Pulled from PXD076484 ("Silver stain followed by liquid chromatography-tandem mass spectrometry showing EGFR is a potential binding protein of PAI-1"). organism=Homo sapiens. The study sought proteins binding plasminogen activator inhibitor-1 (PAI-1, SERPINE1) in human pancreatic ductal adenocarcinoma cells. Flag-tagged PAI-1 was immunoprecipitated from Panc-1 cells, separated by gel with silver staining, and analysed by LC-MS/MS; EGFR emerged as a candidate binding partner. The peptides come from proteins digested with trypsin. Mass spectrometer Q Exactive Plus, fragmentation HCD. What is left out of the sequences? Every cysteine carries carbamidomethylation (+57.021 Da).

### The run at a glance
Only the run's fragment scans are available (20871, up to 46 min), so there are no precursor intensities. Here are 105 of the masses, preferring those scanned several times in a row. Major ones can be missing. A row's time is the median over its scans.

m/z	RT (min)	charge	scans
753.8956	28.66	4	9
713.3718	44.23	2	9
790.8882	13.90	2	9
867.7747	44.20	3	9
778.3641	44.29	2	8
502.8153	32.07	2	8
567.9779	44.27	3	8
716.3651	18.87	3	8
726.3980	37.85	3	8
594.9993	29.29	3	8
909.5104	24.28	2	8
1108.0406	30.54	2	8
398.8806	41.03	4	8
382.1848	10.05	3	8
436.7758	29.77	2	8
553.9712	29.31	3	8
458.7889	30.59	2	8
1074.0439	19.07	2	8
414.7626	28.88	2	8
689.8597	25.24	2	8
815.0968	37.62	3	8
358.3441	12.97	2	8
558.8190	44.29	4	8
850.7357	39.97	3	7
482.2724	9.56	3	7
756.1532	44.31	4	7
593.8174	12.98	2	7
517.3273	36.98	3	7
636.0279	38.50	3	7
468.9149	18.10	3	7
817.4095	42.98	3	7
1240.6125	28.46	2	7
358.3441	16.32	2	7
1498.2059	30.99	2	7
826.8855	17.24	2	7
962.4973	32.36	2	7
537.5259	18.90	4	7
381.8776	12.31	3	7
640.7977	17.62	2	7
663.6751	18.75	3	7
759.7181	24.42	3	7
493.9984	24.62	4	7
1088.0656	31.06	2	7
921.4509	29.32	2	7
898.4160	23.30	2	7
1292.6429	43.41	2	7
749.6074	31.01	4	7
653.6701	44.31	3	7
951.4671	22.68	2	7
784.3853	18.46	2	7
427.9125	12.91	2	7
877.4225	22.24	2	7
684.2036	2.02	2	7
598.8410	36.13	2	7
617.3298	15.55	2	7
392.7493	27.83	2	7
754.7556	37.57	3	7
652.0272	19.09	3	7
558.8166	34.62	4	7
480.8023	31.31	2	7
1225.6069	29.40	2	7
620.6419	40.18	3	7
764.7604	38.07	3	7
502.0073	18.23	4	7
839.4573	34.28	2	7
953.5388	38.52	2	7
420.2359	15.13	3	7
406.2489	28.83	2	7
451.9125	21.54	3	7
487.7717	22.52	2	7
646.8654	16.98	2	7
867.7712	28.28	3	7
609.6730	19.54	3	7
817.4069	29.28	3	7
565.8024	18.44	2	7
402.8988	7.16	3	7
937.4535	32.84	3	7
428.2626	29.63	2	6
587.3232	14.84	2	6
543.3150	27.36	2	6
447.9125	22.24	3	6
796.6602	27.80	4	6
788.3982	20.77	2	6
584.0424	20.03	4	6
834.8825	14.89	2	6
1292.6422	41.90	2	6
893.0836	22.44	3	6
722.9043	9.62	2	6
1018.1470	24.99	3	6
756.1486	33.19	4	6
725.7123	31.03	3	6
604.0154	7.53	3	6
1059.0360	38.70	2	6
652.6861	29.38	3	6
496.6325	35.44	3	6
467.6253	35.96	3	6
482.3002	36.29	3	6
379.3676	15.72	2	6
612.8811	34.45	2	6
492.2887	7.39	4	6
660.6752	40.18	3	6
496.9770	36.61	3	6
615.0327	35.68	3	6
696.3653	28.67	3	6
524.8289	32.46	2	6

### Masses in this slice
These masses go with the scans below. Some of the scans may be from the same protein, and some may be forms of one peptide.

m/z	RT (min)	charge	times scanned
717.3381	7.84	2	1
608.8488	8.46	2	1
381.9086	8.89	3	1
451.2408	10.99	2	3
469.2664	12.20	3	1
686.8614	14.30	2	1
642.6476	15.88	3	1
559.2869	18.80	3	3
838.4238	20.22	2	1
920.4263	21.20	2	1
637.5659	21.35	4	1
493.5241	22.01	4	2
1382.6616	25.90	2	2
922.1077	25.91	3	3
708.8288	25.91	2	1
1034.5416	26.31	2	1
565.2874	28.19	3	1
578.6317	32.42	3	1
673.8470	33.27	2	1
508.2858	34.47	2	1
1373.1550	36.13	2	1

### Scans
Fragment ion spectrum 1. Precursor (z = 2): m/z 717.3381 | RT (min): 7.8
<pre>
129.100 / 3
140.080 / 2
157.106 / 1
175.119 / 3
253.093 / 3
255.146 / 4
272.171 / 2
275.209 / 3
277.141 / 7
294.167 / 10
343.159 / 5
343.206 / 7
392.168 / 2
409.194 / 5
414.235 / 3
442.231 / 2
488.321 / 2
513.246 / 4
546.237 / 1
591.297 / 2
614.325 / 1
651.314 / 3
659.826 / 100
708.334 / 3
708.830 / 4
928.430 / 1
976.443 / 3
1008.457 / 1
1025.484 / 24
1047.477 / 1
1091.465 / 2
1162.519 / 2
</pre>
Ion assignments:
mz,ion
175.119,y1 +R
272.171,y2 +P
343.206,y3 +A
928.430,y8
1025.484,y9 +P
513.246,y9^2
591.297,y10^2 +R
659.826,y11^2 +H
253.093,b2 +DH
409.194,b3 +R
1091.465,b9
546.237,b9^2
255.146,y2-NH3
1008.457,y9-NH3
651.314,y11-NH3^2
392.168,b3-NH3
708.334,parent-H2O^2
708.830,parent-NH3^2
294.167,int(HR)
Match: DHRPPCAQEAPR
Confidence in the match: 99%
Source protein: Sequestosome-1 (SQSTM1, Q13501)

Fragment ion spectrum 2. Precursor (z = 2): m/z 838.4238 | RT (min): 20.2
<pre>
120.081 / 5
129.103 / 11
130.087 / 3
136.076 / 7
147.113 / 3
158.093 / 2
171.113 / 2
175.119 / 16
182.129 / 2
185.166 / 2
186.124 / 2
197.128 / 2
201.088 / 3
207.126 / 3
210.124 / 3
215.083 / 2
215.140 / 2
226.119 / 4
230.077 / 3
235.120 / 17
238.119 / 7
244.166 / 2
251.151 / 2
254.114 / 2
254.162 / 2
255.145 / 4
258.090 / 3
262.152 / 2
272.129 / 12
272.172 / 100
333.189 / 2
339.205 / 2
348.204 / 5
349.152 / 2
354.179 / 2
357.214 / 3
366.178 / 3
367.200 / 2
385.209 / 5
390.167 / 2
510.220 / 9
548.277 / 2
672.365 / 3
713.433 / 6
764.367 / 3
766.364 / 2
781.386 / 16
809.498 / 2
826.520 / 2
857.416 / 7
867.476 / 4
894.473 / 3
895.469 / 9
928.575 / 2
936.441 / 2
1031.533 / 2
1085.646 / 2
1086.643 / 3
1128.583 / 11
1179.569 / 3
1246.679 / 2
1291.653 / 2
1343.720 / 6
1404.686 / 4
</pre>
Ion assignments:
mz,ion
175.119,y1 +R
272.172,y2 +P
781.386,y7
894.473,y8 +L
1031.533,y9 +H
1128.583,y10 +P
1291.653,y11 +Y
201.088,b2 +EA
272.129,b3 +A
385.209,b4 +L
548.277,b5 +Y
895.469,b8 +PHL
1404.686,b13
158.093,y1-NH3
254.162,y2-H2O
255.145,y2-NH3
254.114,b3-H2O
367.200,b4-H2O
764.367,b7-H2O
357.214,a4
867.476,a8
207.126,int(PH-CO)
235.120,int(PH)
251.151,int(HL)
348.204,int(PHL)
510.220,int(PPEAD)
136.076,Imm-Y
Match: EAALYPHLPPEADPR
Confidence in the match: 99%
Source protein: Sequestosome-1 (SQSTM1, Q13501)

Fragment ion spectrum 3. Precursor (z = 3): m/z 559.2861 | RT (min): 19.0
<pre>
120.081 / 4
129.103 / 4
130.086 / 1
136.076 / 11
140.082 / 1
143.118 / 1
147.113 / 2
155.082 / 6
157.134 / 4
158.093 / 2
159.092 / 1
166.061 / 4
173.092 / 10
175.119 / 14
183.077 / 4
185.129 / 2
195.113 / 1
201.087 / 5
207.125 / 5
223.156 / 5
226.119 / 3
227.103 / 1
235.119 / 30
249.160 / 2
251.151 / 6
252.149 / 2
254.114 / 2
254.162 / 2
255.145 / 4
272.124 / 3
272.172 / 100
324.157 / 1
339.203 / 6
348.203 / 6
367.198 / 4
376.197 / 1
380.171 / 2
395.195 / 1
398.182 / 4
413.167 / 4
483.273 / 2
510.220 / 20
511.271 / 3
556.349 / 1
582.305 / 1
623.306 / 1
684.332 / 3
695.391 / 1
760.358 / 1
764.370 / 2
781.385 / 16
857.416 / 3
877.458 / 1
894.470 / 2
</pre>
Same neutral mass as scan 2, at another charge. The peaks in common include scan 2's b2, b3, y1, y2, y7 and y8.
Ion assignments:
mz,ion
175.119,y1 +R
272.172,y2 +P
684.332,y6
781.385,y7 +P
894.470,y8 +L
201.087,b2 +EA
272.124,b3 +A
158.093,y1-NH3
254.162,y2-H2O
255.145,y2-NH3
183.077,b2-H2O
254.114,b3-H2O
367.198,b4-H2O
764.370,b7-H2O
877.458,b8-H2O
173.092,a2
157.134,int(AL-CO)
185.129,int(AL)
195.113,int(PP)
207.125,int(PH-CO)
223.156,int(HL-CO)
227.103,int(PE)
235.119,int(PH)
251.151,int(HL)
324.157,int(PPE)
348.203,int(PHL)
395.195,int(PPEA)
398.182,int(YPH)
413.167,int(PEAD)
510.220,int(PPEAD)
136.076,Imm-Y
Match: EAALYPHLPPEADPR
Confidence in the match: 99%
Source protein: Sequestosome-1 (SQSTM1, Q13501)

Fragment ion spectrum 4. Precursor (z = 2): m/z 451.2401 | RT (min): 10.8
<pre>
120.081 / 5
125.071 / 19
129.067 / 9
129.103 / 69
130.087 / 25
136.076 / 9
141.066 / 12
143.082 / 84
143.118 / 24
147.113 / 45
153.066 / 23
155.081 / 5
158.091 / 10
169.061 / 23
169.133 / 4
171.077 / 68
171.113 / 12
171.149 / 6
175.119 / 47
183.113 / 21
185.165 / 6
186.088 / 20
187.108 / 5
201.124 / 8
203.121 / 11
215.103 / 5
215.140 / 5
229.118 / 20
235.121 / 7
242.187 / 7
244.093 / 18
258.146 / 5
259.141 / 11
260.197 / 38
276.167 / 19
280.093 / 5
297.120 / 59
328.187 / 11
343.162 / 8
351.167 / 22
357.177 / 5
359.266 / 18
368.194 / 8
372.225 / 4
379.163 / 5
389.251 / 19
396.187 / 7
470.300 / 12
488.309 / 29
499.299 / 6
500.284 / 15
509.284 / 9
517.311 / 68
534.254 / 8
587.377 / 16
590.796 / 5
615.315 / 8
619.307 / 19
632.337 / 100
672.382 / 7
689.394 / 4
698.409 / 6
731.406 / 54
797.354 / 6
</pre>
Ion assignments:
mz,ion
147.113,y1 +K
372.225,y3 +PQ
500.284,y4 +Q
129.103,y1-H2O
130.087,y1-NH3
258.146,y2-NH3
Match: QVSSQPQK
Confidence in the match: 90%
Source protein: Zinc finger protein 585A (ZNF585A, Q6P3V2)

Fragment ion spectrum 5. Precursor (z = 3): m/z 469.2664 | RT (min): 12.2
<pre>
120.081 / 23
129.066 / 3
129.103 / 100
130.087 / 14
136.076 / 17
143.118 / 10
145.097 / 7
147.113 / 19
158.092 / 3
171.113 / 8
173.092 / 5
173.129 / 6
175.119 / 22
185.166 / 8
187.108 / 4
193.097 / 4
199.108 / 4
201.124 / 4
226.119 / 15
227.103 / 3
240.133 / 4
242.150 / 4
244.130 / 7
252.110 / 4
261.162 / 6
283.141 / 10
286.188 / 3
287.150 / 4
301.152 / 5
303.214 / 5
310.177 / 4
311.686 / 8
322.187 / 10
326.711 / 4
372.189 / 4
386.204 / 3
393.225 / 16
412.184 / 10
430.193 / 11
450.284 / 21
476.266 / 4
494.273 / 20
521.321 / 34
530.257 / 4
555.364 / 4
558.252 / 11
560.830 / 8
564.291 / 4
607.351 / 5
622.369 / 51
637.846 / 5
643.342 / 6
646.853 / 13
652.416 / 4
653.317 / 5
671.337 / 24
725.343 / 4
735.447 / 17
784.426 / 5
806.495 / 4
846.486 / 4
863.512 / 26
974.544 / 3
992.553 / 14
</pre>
Ion assignments:
mz,ion
147.113,y1 +K
303.214,y2 +R
450.284,y3 +F
521.321,y4 +A
261.162,y4^2
622.369,y5 +T
311.686,y5^2
735.447,y6 +L
806.495,y7 +A
863.512,y8 +G
992.553,y9 +E
560.830,y10^2 +K
646.853,y12^2 +GD
171.113,b2 +IG
671.337,b7
784.426,b8 +L
129.103,y1-H2O
130.087,y1-NH3
286.188,y2-NH3
846.486,y8-NH3
974.544,y9-H2O
637.846,y12-H2O^2
199.108,b4-NH3^2
143.118,a2
643.342,a7
129.066,int(GA)
145.097,int(TA-CO)
173.092,int(TA)
242.150,int(GAL)
244.130,int(DK)
301.152,int(GDK)
386.204,int(KEGA)
430.193,int(GDKE)
476.266,int(TAFR)
120.081,Imm-F
Match: IGDKEGALTAFRK
Confidence in the match: 99%
Source protein: 26S proteasome non-ATPase regulatory subunit 6 (PSMD6, Q15008)

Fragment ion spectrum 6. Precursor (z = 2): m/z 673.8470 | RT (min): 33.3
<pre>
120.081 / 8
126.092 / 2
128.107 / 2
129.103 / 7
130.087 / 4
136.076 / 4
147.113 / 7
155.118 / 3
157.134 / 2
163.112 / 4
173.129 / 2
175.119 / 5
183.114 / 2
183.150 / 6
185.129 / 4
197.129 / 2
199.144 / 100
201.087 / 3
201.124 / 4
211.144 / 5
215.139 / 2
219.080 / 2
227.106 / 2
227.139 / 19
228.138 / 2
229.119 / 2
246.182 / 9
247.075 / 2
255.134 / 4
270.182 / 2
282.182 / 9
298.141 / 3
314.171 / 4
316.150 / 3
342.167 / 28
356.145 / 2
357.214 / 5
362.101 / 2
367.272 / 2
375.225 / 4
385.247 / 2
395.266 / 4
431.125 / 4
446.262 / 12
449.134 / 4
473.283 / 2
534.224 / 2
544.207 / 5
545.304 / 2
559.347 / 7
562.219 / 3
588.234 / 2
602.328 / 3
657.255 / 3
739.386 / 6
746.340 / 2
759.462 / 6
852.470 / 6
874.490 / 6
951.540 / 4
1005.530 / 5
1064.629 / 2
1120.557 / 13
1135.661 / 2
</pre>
Ion assignments:
mz,ion
147.113,y1 +K
246.182,y2 +V
375.225,y3 +E
446.262,y4 +A
559.347,y5 +I
759.462,y7 +SI
874.490,y8 +D
1005.530,y9 +M
1120.557,y10 +D
227.139,b2 +[+26.0157]-SL
342.167,b3 +D
588.234,b5 +MD
129.103,y1-H2O
130.087,y1-NH3
357.214,y3-H2O
657.255,b6-H2O
199.144,a2
314.171,a3
157.134,int(IA-CO)
173.129,int(SI-CO)
183.114,int(SI-H2O)
185.129,int(IA)
201.087,int(AE)
201.124,int(SI)
219.080,int(DM-CO)
229.119,int(LD)
247.075,int(DM)
298.141,int(DSI-H2O)
316.150,int(DSI)
362.101,int(DMD)
385.247,int(SIIA)
449.134,int(DMDS)
Match: [+26.0157]-SLDMDSIIAEVK
Confidence in the match: 85%
Next best: anything else (15%)
Source protein: Keratin, type II cytoskeletal 8 (KRT8, P05787) (or a close relative)

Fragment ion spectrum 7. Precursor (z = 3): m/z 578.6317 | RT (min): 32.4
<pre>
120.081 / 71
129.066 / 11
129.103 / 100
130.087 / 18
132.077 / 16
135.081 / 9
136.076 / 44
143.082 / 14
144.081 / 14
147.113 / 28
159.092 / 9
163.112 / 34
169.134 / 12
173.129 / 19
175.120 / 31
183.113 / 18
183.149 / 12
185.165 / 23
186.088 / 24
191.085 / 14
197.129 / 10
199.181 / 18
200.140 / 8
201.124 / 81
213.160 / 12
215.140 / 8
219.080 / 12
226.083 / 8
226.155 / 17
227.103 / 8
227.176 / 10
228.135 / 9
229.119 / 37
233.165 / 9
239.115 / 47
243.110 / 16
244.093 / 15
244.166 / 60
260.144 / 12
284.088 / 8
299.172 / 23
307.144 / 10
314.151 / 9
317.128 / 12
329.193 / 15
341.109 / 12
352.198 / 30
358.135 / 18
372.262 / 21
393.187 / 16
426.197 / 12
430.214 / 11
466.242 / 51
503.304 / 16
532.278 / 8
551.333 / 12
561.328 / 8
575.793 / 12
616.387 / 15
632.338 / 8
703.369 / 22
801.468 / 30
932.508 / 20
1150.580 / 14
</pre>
Ion assignments:
mz,ion
147.113,y1 +K
244.166,y2 +P
372.262,y3 +K
503.304,y4 +M
616.387,y5 +L
801.468,y7 +GQ
932.508,y8 +M
532.278,y9^2 +M
1150.580,y10 +S
575.793,y10^2
632.338,y11^2 +L
243.110,b3 +GGQ
358.135,b4 +D
129.103,y1-H2O
130.087,y1-NH3
226.155,y2-H2O
226.083,b3-NH3
341.109,b4-NH3
299.172,int(GQL)
317.128,int(MGQ)
430.214,int(MGQL)
Match: GGQDILSMMGQLMKPK
Confidence in the match: 99%
Source protein: RuvB-like 1 (RUVBL1, Q9Y265)

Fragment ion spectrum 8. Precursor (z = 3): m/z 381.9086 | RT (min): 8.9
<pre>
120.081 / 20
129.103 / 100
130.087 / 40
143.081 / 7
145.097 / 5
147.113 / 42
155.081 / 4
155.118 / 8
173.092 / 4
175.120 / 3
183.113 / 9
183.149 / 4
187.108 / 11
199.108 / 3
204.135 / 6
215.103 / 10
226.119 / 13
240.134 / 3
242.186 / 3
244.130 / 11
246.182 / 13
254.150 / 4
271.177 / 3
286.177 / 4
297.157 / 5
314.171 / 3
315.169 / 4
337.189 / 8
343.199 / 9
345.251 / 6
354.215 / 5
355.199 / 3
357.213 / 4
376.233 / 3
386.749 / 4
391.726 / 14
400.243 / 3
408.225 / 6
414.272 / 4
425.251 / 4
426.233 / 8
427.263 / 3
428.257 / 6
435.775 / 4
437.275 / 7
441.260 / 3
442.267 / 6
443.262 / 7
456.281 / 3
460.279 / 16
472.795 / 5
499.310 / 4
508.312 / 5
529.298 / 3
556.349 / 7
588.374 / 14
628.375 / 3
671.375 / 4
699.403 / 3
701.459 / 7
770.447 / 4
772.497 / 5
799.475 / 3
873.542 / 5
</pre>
Ion assignments:
mz,ion
147.113,y1 +K
246.182,y2 +V
345.251,y3 +V
460.279,y4 +D
588.374,y5 +K
701.459,y6 +L
772.497,y7 +A
386.749,y7^2
873.542,y8 +T
437.275,y8^2
472.795,y9^2 +A
508.312,y10^2 +A
271.177,b3 +KAA
443.262,b5 +TA
556.349,b6 +L
799.475,b8 +KD
400.243,b8^2
499.310,b10^2 +VV
129.103,y1-H2O
130.087,y1-NH3
442.267,y4-H2O
286.177,y5-NH3^2
183.113,b2-NH3
254.150,b3-NH3
354.215,b4-H2O
355.199,b4-NH3
425.251,b5-H2O
426.233,b5-NH3
391.726,b8-NH3^2
441.260,b9-NH3^2
376.233,parent-NH3^3
143.081,int(AA)
145.097,int(AT-CO)
155.081,int(AT-H2O)
173.092,int(AT)
187.108,int(DV-CO)
215.103,int(DV)
242.186,int(LK)
244.130,int(KD)
314.171,int(DVV)
315.169,int(AATA)
343.199,int(KDV)
357.213,int(LKD)
414.272,int(TALK)
456.281,int(LKDV)
Match: KAATALKDVVK
Confidence in the match: 99%
Source protein: Protein disulfide-isomerase A6 (PDIA6, Q15084)

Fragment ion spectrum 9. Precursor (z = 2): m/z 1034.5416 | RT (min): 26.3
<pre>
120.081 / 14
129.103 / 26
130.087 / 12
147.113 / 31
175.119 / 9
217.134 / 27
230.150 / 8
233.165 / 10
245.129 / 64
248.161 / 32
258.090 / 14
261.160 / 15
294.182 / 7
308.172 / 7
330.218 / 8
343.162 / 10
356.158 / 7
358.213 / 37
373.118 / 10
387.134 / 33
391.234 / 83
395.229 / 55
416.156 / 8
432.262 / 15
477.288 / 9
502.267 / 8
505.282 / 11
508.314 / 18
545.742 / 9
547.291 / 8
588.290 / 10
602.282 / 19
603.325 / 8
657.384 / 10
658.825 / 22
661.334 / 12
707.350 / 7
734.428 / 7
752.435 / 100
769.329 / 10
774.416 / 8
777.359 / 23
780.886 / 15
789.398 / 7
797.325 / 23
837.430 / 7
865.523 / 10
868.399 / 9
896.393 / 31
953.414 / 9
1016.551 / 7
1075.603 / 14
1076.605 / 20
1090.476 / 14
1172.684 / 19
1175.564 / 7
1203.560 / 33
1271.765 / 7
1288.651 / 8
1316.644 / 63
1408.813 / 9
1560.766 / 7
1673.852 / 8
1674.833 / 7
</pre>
Ion assignments:
mz,ion
147.113,y1 +K
248.161,y2 +T
395.229,y3 +F
508.314,y4 +I
752.435,y6 +PF
865.523,y7 +I
1172.684,y10 +GHL
1408.813,y12 +HV
797.325,b8
896.393,b9 +V
953.414,b10 +G
1090.476,b11 +H
545.742,b11^2
1203.560,b12 +L
602.282,b12^2
1316.644,b13 +I
658.825,b13^2
707.350,b14^2 +P
1560.766,b15 +F
780.886,b15^2
1673.852,b16 +I
837.430,b16^2
129.103,y1-H2O
130.087,y1-NH3
230.150,y2-H2O
734.428,y6-H2O
769.329,a8
868.399,a9
1175.564,a12
1288.651,a13
217.134,int(PF-CO)
233.165,int(FI-CO)
245.129,int(PF)
261.160,int(FI)
308.172,int(GHL)
358.213,int(IPF)
505.282,int(PFIF)
120.081,Imm-F
Match: GPSSEAMHVGHLIPFIFTK
Confidence in the match: 98%
Source protein: Tryptophan--tRNA ligase, cytoplasmic (WARS1, P23381)

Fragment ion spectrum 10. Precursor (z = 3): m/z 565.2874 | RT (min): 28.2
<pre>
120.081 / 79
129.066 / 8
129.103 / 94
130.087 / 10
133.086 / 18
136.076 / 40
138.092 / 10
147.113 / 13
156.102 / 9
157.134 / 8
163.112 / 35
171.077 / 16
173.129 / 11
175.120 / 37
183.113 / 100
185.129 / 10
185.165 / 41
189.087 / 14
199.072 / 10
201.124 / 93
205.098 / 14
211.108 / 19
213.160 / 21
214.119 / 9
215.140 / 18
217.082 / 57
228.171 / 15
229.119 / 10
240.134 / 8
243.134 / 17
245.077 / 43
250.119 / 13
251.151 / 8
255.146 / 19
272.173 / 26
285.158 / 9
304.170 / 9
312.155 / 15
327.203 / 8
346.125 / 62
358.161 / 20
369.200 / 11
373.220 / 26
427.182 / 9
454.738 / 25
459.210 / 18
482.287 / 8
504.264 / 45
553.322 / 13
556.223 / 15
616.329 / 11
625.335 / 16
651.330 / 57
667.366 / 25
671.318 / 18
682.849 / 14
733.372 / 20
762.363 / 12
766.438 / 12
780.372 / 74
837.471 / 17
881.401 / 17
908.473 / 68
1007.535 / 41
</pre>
Ion assignments:
mz,ion
175.120,y1 +R
272.173,y2 +P
373.220,y3 +T
504.264,y4 +M
651.330,y5 +F
780.372,y6 +E
908.473,y7 +K
454.738,y7^2
1007.535,y8 +V
625.335,y10^2 +EI
682.849,y11^2 +D
733.372,y12^2 +T
229.119,b2 +EV
255.146,y2-NH3
762.363,y6-H2O
616.329,y10-H2O^2
211.108,b2-H2O
312.155,b3-H2O
427.182,b4-H2O
556.223,b5-H2O
201.124,a2
185.165,int(IV-CO)
189.087,int(TD-CO)
199.072,int(TD-H2O)
213.160,int(IV)
215.140,int(EI-CO)
217.082,int(TD)
228.171,int(VK)
243.134,int(EI)
245.077,int(DE)
346.125,int(TDE)
358.161,int(DEI)
459.210,int(TDEI)
120.081,Imm-F
Match: EVTDEIVKEFMTPR
Confidence in the match: 99%
Source protein: Tryptophan--tRNA ligase, cytoplasmic (WARS1, P23381)

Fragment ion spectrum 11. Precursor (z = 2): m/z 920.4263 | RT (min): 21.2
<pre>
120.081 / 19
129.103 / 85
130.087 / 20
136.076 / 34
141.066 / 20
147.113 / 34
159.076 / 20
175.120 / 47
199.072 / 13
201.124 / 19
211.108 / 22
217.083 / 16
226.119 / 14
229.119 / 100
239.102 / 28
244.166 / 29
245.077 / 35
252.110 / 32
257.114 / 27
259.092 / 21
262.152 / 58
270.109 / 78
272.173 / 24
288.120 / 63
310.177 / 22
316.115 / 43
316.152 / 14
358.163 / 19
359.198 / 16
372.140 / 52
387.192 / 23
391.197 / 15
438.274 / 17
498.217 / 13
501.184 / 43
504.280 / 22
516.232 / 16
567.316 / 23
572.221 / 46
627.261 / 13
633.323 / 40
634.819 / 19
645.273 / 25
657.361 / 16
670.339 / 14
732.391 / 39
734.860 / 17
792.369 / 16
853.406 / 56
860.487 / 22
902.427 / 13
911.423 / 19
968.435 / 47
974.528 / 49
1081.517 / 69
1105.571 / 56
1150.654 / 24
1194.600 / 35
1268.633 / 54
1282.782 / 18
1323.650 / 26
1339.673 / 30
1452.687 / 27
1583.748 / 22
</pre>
Ion assignments:
mz,ion
175.120,y1 +R
262.152,y2 +S
391.197,y3 +E
504.280,y4 +L
633.323,y5 +E
732.391,y6 +V
860.487,y7 +K
974.528,y8 +N
1105.571,y9 +M
1268.633,y10 +Y
634.819,y10^2
1339.673,y11 +A
670.339,y11^2
734.860,y12^2 +E
1583.748,y13 +D
792.369,y13^2
257.114,b2 +[+42.0106]-DV
372.140,b3 +D
501.184,b4 +E
572.221,b5 +A
239.102,b2-H2O
229.119,a2
911.423,parent-H2O^2
199.072,int(ES-H2O)
217.083,int(ES)
245.077,int(DE)
316.115,int(DEA)
136.076,Imm-Y
Match: [+42.0106]-DVDEAYMNKVELESR
Confidence in the match: 90%
Source protein: Keratin, type II cytoskeletal 8 (KRT8, P05787) (or a close relative)

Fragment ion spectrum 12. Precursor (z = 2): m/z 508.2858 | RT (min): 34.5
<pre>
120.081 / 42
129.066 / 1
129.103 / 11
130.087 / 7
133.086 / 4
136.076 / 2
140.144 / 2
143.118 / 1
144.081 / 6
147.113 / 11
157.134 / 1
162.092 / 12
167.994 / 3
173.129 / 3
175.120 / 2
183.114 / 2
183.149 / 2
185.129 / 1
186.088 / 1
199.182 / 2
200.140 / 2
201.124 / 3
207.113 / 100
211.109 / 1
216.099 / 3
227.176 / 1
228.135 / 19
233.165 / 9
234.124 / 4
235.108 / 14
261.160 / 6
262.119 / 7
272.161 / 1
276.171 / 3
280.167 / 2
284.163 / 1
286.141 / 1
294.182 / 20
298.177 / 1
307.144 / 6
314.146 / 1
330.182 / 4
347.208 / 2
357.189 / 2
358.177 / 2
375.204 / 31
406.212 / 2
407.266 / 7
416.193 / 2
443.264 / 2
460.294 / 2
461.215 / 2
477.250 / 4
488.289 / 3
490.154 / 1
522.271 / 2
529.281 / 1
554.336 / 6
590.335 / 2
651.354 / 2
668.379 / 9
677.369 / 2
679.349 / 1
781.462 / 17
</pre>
Ion assignments:
mz,ion
147.113,y1 +K
294.182,y2 +F
407.266,y3 +L
554.336,y4 +F
668.379,y5 +N
781.462,y6 +L
235.108,b2 +SF
129.103,y1-H2O
130.087,y1-NH3
276.171,y2-H2O
651.354,y5-NH3
330.182,b3-H2O
207.113,a2
200.140,int(LN-CO)
228.135,int(LN)
233.165,int(FL-CO)
234.124,int(NF-CO)
261.160,int(FL)
262.119,int(NF)
375.204,int(FLN)
488.289,int(LNFL)
522.271,int(FLNF)
120.081,Imm-F
Match: SFLNFLFK
Confidence in the match: 99%
Source protein: Tyrosine-protein phosphatase non-receptor type 1 (PTPN1, P18031) (or a close relative)

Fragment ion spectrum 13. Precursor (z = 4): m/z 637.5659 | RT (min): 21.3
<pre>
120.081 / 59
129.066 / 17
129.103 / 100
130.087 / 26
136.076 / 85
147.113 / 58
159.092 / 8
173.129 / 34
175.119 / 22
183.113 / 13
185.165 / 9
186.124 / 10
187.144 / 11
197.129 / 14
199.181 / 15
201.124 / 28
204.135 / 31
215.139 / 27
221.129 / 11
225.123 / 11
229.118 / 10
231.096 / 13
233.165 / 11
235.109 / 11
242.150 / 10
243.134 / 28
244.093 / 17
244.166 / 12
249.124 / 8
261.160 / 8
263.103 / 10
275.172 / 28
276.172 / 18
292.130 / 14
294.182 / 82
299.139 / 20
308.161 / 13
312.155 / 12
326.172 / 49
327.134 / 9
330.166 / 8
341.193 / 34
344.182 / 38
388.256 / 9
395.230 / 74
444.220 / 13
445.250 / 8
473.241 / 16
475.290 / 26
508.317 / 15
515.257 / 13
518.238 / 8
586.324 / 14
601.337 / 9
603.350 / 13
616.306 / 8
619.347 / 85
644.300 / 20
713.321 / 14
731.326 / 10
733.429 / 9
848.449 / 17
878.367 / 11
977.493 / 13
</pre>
Ion assignments:
mz,ion
147.113,y1 +K
204.135,y2 +G
275.172,y3 +A
388.256,y4 +L
475.290,y5 +S
603.350,y6 +Q
444.220,b4
515.257,b5 +A
644.300,b6 +E
731.326,b7 +S
878.367,b8 +M[+15.9949]
129.103,y1-H2O
130.087,y1-NH3
186.124,y2-H2O
586.324,y6-NH3
249.124,b5-H2O^2
713.321,b7-H2O
616.306,a6
242.150,int(LAG)
136.076,Imm-Y
Match: SRAEAESM[+15.9949]YQIKYEELQSLAGK
Confidence in the match: 99%
Source protein: Keratin, type II cytoskeletal 8 (KRT8, P05787) (or a close relative)

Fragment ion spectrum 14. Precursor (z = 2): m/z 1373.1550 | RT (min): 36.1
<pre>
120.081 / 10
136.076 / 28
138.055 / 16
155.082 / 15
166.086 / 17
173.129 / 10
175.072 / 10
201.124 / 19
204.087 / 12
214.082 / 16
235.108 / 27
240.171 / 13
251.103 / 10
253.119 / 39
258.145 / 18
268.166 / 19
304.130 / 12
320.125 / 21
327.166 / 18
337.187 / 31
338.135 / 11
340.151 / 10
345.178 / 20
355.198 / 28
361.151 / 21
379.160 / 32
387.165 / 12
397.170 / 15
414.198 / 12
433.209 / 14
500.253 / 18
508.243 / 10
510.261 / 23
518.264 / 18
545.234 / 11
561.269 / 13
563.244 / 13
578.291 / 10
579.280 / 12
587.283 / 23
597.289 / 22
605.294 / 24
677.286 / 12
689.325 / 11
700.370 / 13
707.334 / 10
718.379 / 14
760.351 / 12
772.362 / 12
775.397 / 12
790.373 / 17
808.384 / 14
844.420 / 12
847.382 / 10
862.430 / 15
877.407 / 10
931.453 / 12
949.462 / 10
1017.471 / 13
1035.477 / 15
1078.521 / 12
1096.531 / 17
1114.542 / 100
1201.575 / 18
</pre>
Ion assignments:
mz,ion
166.086,y1 +F
253.119,y2 +S
340.151,y3 +S
397.170,y4 +G
510.261,y5 +L
597.289,y6 +S
760.351,y7 +Y
847.382,y8 +S
1114.542,y11 +PGL
1201.575,y12 +S
808.384,b9
235.108,y2-H2O
379.160,y4-H2O
579.280,y6-H2O
1096.531,y11-H2O
563.244,b6-H2O
677.286,b8-H2O
790.373,b9-H2O
877.407,b10-H2O
1035.477,b12-H2O
155.082,int(PG)
173.129,int(LS-CO)
175.072,int(SS)
201.124,int(LS)
251.103,int(SY)
258.145,int(GLS)
268.166,int(PGL)
320.125,int(SYS-H2O)
338.135,int(SYS)
345.178,int(GLSS)
355.198,int(SPGL)
518.264,int(PGLSY)
605.294,int(PGLSYS)
120.081,Imm-F
136.076,Imm-Y
Match: TTSGYAGGLSSAYGGLTSPGLSYSLGSSF
Confidence in the match: 90%
Source protein: Keratin, type II cytoskeletal 8 (KRT8, P05787) (or a close relative)

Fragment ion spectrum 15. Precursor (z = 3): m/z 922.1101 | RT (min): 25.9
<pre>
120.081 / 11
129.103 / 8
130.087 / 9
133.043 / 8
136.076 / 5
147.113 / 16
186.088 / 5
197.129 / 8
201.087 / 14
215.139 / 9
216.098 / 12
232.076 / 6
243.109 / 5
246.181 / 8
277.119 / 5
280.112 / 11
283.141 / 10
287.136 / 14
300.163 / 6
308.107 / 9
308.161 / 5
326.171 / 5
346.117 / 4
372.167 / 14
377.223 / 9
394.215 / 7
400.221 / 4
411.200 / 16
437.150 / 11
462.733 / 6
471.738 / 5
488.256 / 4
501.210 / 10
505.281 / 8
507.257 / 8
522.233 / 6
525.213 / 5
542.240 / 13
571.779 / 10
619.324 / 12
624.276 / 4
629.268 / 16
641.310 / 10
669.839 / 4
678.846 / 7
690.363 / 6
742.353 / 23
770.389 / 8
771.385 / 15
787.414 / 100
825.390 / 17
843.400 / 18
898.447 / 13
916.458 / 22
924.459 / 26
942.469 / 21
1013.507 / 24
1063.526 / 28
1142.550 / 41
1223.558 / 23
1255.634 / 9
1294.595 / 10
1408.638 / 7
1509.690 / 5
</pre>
Ion assignments:
mz,ion
147.113,y1 +K
246.181,y2 +V
377.223,y3 +M
505.281,y4 +Q
619.324,y5 +N
690.363,y6 +A
787.414,y7 +P
394.215,y7^2
916.458,y8 +E
1063.526,y9 +F
1223.558,y10 +C
1294.595,y11 +A
1408.638,y12 +N
1509.690,y13 +T
372.167,b3 +AYH
501.210,b4 +E
629.268,b5 +Q
742.353,b6 +L
843.400,b7 +T
942.469,b8 +V
471.738,b8^2
1013.507,b9 +A
507.257,b9^2
1142.550,b10 +E
571.779,b10^2
1255.634,b11 +I
678.846,b12^2 +T
771.385,b14^2 +NA
129.103,y1-H2O
130.087,y1-NH3
488.256,y4-NH3
770.389,y7-NH3
898.447,y8-H2O
825.390,b7-H2O
924.459,b8-H2O
462.733,b8-H2O^2
669.839,b12-H2O^2
186.088,int(NA)
197.129,int(LT-H2O)
201.087,int(AE)
215.139,int(LT)
216.098,int(TN)
232.076,int(AC)
243.109,int(NQ)
277.119,int(FE)
280.112,int(CF-CO)
283.141,int(PAN)
287.136,int(TNA)
308.107,int(CF)
346.117,int(NAC)
400.221,int(ITNA)
411.200,int(PANQ)
437.150,int(CFE)
542.240,int(PANQM)
641.310,int(PANQMV)
120.081,Imm-F
133.043,Imm-C(cam)
136.076,Imm-Y
Match: AYHEQLTVAEITNACFEPANQMVK
Confidence in the match: 99%
Source protein: Tubulin alpha-1C chain (TUBA1C, Q9BQE3)

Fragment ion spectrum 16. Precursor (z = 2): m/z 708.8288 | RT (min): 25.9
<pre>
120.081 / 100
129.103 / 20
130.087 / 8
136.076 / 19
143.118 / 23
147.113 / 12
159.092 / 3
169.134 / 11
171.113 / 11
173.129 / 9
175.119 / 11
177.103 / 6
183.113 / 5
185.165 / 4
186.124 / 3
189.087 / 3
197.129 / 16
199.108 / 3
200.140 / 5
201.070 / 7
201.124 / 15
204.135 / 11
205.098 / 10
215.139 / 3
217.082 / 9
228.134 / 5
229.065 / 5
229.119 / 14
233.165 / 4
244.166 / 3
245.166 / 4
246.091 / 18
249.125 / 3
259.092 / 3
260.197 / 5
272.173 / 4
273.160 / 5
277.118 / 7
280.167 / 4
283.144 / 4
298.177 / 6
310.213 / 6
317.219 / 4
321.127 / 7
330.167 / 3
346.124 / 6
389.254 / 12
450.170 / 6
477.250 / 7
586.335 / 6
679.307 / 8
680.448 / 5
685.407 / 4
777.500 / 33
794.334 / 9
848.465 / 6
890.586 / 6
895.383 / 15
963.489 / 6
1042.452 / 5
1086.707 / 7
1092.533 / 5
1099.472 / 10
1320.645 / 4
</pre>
Ion assignments:
mz,ion
147.113,y1 +K
204.135,y2 +G
317.219,y3 +I
477.250,y4 +C
679.307,y6 +SD
794.334,y7 +D
895.383,y8 +T
1042.452,y9 +F
1099.472,y10 +G
171.113,b2 +GI
129.103,y1-H2O
130.087,y1-NH3
186.124,y2-H2O
143.118,a2
120.081,Imm-F
Match: GIFGFTDSDCIGK
Confidence in the match: 99%
Source protein: Tryptophan--tRNA ligase, cytoplasmic (WARS1, P23381)
Further peaks fit a co-eluting peptide: MNLSEEVDLEDYVARPDK [z=3] - b2 246.091, y5 586.335, y7 848.465, y8 963.489, y9 1092.533, y11 1320.645

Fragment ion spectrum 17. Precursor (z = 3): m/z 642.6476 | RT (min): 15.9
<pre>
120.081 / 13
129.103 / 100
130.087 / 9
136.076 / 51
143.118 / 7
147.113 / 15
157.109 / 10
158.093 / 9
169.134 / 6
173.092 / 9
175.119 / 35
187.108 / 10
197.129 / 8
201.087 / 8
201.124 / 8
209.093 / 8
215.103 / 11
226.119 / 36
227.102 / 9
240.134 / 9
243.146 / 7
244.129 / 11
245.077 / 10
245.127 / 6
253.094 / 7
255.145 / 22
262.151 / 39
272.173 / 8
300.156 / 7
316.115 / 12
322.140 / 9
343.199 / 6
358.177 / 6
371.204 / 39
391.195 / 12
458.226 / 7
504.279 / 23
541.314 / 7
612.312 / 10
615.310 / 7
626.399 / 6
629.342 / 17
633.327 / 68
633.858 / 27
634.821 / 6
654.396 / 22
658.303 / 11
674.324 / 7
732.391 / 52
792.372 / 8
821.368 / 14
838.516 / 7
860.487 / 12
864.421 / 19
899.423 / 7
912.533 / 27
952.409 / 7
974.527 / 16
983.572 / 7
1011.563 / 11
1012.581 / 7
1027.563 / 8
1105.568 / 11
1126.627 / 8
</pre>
Relative to scan 11, this peptide measures about 86.08 Da heavier. The peaks in common include that scan's y4, y5, y6, y7, y8, y9, y10^2 and y13^2. Shifted by that mass: scan 11's b2 to 343.199 (b3 here), b3 to 458.226 (b4 here), b5 to 658.303 (b6 here).
Ion assignments:
mz,ion
175.119,y1 +R
262.151,y2 +S
391.195,y3 +E
504.279,y4 +L
633.327,y5 +E
732.391,y6 +V
860.487,y7 +K
974.527,y8 +N
1105.568,y9 +M
634.821,y10^2 +Y
792.372,y13^2 +DEA
899.423,y15^2 +DV
244.129,b2 +KD
343.199,b3 +V
458.226,b4 +D
658.303,b6 +EA
821.368,b7 +Y
952.409,b8 +M
157.109,y1-H2O
158.093,y1-NH3
245.127,y2-NH3
615.310,y5-H2O
226.119,b2-H2O
227.102,b2-NH3
173.092,int(EA-CO)
187.108,int(DV-CO)
201.087,int(EA)
215.103,int(DV)
243.146,int(NK)
245.077,int(DE)
316.115,int(DEA)
136.076,Imm-Y
Match: KDVDEAYMNKVELESR
Confidence in the match: 99%
Source protein: Keratin, type II cytoskeletal 8 (KRT8, P05787) (or a close relative)

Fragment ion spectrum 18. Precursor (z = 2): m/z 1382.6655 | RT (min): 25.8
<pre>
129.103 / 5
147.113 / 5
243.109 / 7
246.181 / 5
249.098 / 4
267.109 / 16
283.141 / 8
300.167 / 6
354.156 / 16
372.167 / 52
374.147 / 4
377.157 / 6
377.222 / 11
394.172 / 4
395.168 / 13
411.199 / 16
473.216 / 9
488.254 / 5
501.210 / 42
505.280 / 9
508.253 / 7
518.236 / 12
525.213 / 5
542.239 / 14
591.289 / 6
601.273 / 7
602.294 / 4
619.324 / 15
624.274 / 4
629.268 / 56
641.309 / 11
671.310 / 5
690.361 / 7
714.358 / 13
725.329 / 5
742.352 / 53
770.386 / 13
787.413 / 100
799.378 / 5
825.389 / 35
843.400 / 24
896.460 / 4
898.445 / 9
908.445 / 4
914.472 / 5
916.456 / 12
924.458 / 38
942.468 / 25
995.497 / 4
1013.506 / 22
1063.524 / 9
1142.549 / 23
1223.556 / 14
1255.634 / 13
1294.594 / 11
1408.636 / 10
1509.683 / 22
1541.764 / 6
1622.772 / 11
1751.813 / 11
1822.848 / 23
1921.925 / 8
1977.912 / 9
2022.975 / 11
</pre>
The same neutral mass as scan 15, in a different charge state and at about the same time. Recurring here: that scan's y6, y7, y8, y9, y10, y11, y12 and y13.
Ion assignments:
mz,ion
147.113,y1 +K
246.181,y2 +V
377.222,y3 +M
505.280,y4 +Q
619.324,y5 +N
690.361,y6 +A
787.413,y7 +P
916.456,y8 +E
1063.524,y9 +F
1223.556,y10 +C
1294.594,y11 +A
1408.636,y12 +N
1509.683,y13 +T
1622.772,y14 +I
1751.813,y15 +E
1822.848,y16 +A
1921.925,y17 +V
2022.975,y18 +T
372.167,b3 +AYH
501.210,b4 +E
629.268,b5 +Q
742.352,b6 +L
843.400,b7 +T
942.468,b8 +V
1013.506,b9 +A
1142.549,b10 +E
1255.634,b11 +I
1541.764,b14 +TNA
1977.912,b17 +CFE
129.103,y1-H2O
488.254,y4-NH3
602.294,y5-NH3
770.386,y7-NH3
898.445,y8-H2O
354.156,b3-H2O
725.329,b6-NH3
825.389,b7-H2O
924.458,b8-H2O
995.497,b9-H2O
473.216,a4
601.273,a5
714.358,a6
914.472,a8
243.109,int(NQ)
249.098,int(HE-H2O)
267.109,int(HE)
283.141,int(PAN)
374.147,int(NQM)
377.157,int(HEQ-H2O)
395.168,int(HEQ)
411.199,int(PANQ)
508.253,int(HEQL)
542.239,int(PANQM)
641.309,int(PANQMV)
Match: AYHEQLTVAEITNACFEPANQMVK
Confidence in the match: 99%
Source protein: Tubulin alpha-1C chain (TUBA1C, Q9BQE3)

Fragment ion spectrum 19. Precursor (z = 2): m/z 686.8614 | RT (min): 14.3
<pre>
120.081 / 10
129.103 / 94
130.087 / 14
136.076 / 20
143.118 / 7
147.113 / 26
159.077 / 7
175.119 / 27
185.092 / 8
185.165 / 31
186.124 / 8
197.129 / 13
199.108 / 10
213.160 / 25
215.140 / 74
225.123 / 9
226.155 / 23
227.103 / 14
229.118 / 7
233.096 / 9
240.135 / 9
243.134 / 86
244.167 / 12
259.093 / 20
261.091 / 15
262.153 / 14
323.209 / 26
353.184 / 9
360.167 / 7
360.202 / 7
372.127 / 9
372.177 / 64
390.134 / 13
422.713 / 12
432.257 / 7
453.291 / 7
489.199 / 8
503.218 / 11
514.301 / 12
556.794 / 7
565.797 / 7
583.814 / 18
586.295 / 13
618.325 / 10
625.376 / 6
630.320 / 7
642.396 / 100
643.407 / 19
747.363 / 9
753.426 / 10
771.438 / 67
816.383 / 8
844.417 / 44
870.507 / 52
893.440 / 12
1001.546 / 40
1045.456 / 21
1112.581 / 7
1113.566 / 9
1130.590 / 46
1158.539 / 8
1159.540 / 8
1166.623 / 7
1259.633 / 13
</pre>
Ion assignments:
mz,ion
147.113,y1 +K
432.257,y3 +RE
642.396,y5 +PL
771.438,y6 +E
870.507,y7 +V
1001.546,y8 +M
1130.590,y9 +E
565.797,y9^2
1259.633,y10 +E
630.320,y10^2
243.134,b2 +IE
372.177,b3 +E
503.218,b4 +M
129.103,y1-H2O
130.087,y1-NH3
753.426,y6-H2O
1112.581,y9-H2O
1113.566,y9-NH3
556.794,y9-H2O^2
225.123,b2-H2O
215.140,a2
199.108,int(EP-CO)
227.103,int(EP)
229.118,int(VE)
233.096,int(EM-CO)
259.093,int(EE)
261.091,int(EM)
390.134,int(EEM)
489.199,int(EEMV)
Match: IEEMVEPLREK
Confidence in the match: 99%
Source protein: UDP-glucuronic acid decarboxylase 1 (UXS1, Q8NBZ7)
Further peaks fit a co-eluting peptide: VLIGGDETPEGQR [z=2] - y1 175.119, b2 213.160, y3 360.202, y5 586.295, y7 816.383, y10 1045.456, y11 1158.539

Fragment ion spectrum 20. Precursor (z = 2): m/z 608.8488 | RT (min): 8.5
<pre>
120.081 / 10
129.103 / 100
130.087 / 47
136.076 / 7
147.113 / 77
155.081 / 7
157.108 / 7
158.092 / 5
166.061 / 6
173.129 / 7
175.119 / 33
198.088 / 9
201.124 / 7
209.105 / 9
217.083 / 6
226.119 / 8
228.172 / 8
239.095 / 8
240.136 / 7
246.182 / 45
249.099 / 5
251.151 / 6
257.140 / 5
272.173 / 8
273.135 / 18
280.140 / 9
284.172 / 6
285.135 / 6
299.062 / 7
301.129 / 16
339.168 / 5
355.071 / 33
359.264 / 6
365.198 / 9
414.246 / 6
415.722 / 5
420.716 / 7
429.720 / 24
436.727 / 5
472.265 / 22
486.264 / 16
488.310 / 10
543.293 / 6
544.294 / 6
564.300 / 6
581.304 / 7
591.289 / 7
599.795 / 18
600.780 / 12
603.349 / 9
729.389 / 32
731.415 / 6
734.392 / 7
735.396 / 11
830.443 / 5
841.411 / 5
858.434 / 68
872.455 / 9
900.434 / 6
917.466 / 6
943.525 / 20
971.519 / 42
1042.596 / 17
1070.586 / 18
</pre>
Ion assignments:
mz,ion
147.113,y1 +K
246.182,y2 +V
359.264,y3 +I
488.310,y4 +E
414.246,b3 +RKE
729.389,b6 +VTD
365.198,b6^2
858.434,b7 +E
429.720,b7^2
971.519,b8 +I
486.264,b8^2
1070.586,b9 +V
129.103,y1-H2O
130.087,y1-NH3
228.172,y2-H2O
841.411,b7-NH3
420.716,b7-H2O^2
830.443,a7
943.525,a8
1042.596,a9
173.129,int(VT-CO)
201.124,int(VT)
217.083,int(TD)
Match: RKEVTDEIVK
Confidence in the match: 99%
Source protein: Tryptophan--tRNA ligase, cytoplasmic (WARS1, P23381)

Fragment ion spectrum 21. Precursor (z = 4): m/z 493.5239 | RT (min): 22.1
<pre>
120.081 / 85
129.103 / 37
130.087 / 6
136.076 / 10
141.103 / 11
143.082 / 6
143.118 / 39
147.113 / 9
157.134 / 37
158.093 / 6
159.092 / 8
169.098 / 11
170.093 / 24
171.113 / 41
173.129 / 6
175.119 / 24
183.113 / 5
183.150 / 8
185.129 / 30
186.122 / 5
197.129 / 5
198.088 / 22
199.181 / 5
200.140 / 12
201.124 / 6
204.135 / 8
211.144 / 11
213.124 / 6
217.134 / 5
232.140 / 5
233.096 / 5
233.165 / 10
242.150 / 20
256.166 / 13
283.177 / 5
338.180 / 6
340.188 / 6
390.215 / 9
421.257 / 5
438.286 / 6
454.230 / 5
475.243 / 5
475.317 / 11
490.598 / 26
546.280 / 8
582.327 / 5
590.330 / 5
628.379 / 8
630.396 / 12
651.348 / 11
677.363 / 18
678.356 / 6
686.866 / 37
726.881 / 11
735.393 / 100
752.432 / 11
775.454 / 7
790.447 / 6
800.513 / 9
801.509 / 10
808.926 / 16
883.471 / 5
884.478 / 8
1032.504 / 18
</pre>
Ion assignments:
mz,ion
175.119,y1 +R
338.180,y2 +Y
475.243,y3 +H
546.280,y4 +A
1032.504,y9
651.348,y11^2 +LR
686.866,y12^2 +A
735.393,y13^2 +P
490.598,y13^3
808.926,y14^2 +F
171.113,b2 +VA
242.150,b3 +A
158.093,y1-NH3
678.356,y12-NH3^2
726.881,y13-NH3^2
143.118,a2
141.103,int(PA-CO)
143.082,int(AA)
157.134,int(AL-CO)
169.098,int(PA)
185.129,int(AL)
256.166,int(AAL)
438.286,int(PALR)
120.081,Imm-F
136.076,Imm-Y
Match: VAALFPALRPGGFQAHYR
Confidence in the match: 99%
Source protein: Sequestosome-1 (SQSTM1, Q13501)

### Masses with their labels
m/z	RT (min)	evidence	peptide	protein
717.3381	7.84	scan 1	DHRPPCAQEAPR	SQSTM1
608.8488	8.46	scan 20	RKEVTDEIVK	WARS1
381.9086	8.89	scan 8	KAATALKDVVK	PDIA6
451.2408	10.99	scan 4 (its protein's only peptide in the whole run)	QVSSQPQK	ZNF585A (rests on one peptide)
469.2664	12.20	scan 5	IGDKEGALTAFRK	PSMD6
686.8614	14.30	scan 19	IEEMVEPLREK	UXS1
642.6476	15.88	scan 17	KDVDEAYMNKVELESR	KRT8 (or a close relative)
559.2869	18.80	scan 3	EAALYPHLPPEADPR	SQSTM1
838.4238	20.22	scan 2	EAALYPHLPPEADPR	SQSTM1
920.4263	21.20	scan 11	[+42.0106]-DVDEAYMNKVELESR	KRT8 (or a close relative)
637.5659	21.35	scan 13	SRAEAESM[+15.9949]YQIKYEELQSLAGK	KRT8 (or a close relative)
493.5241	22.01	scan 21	VAALFPALRPGGFQAHYR	SQSTM1
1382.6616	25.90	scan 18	AYHEQLTVAEITNACFEPANQMVK	TUBA1C
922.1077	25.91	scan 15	AYHEQLTVAEITNACFEPANQMVK	TUBA1C
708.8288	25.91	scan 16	GIFGFTDSDCIGK	WARS1
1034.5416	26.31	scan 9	GPSSEAMHVGHLIPFIFTK	WARS1
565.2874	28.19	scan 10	EVTDEIVKEFMTPR	WARS1
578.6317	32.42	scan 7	GGQDILSMMGQLMKPK	RUVBL1
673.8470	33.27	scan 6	[+26.0157]-SLDMDSIIAEVK	KRT8 (or a close relative)
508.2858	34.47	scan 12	SFLNFLFK	PTPN1 (or a close relative)
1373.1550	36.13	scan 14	TTSGYAGGLSSAYGGLTSPGLSYSLGSSF	KRT8 (or a close relative)

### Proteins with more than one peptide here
- Scans 1, 2, 3 and 21: 3 peptides of Sequestosome-1 (SQSTM1, Q13501). These scans cover residues 51-68, 108-119 and 379-393 of its 440 residues.
- Scans 6, 11, 13, 14 and 17: 5 peptides of Keratin, type II cytoskeletal 8 (KRT8, P05787). These scans cover residues 198-213, 253-264, 274-295 and 415-443 of its 483 residues.
- Scans 9, 10, 16 and 20: 4 peptides of Tryptophan--tRNA ligase, cytoplasmic (WARS1, P23381). These scans cover residues 163-181, 265-277 and 449-464 of its 471 residues.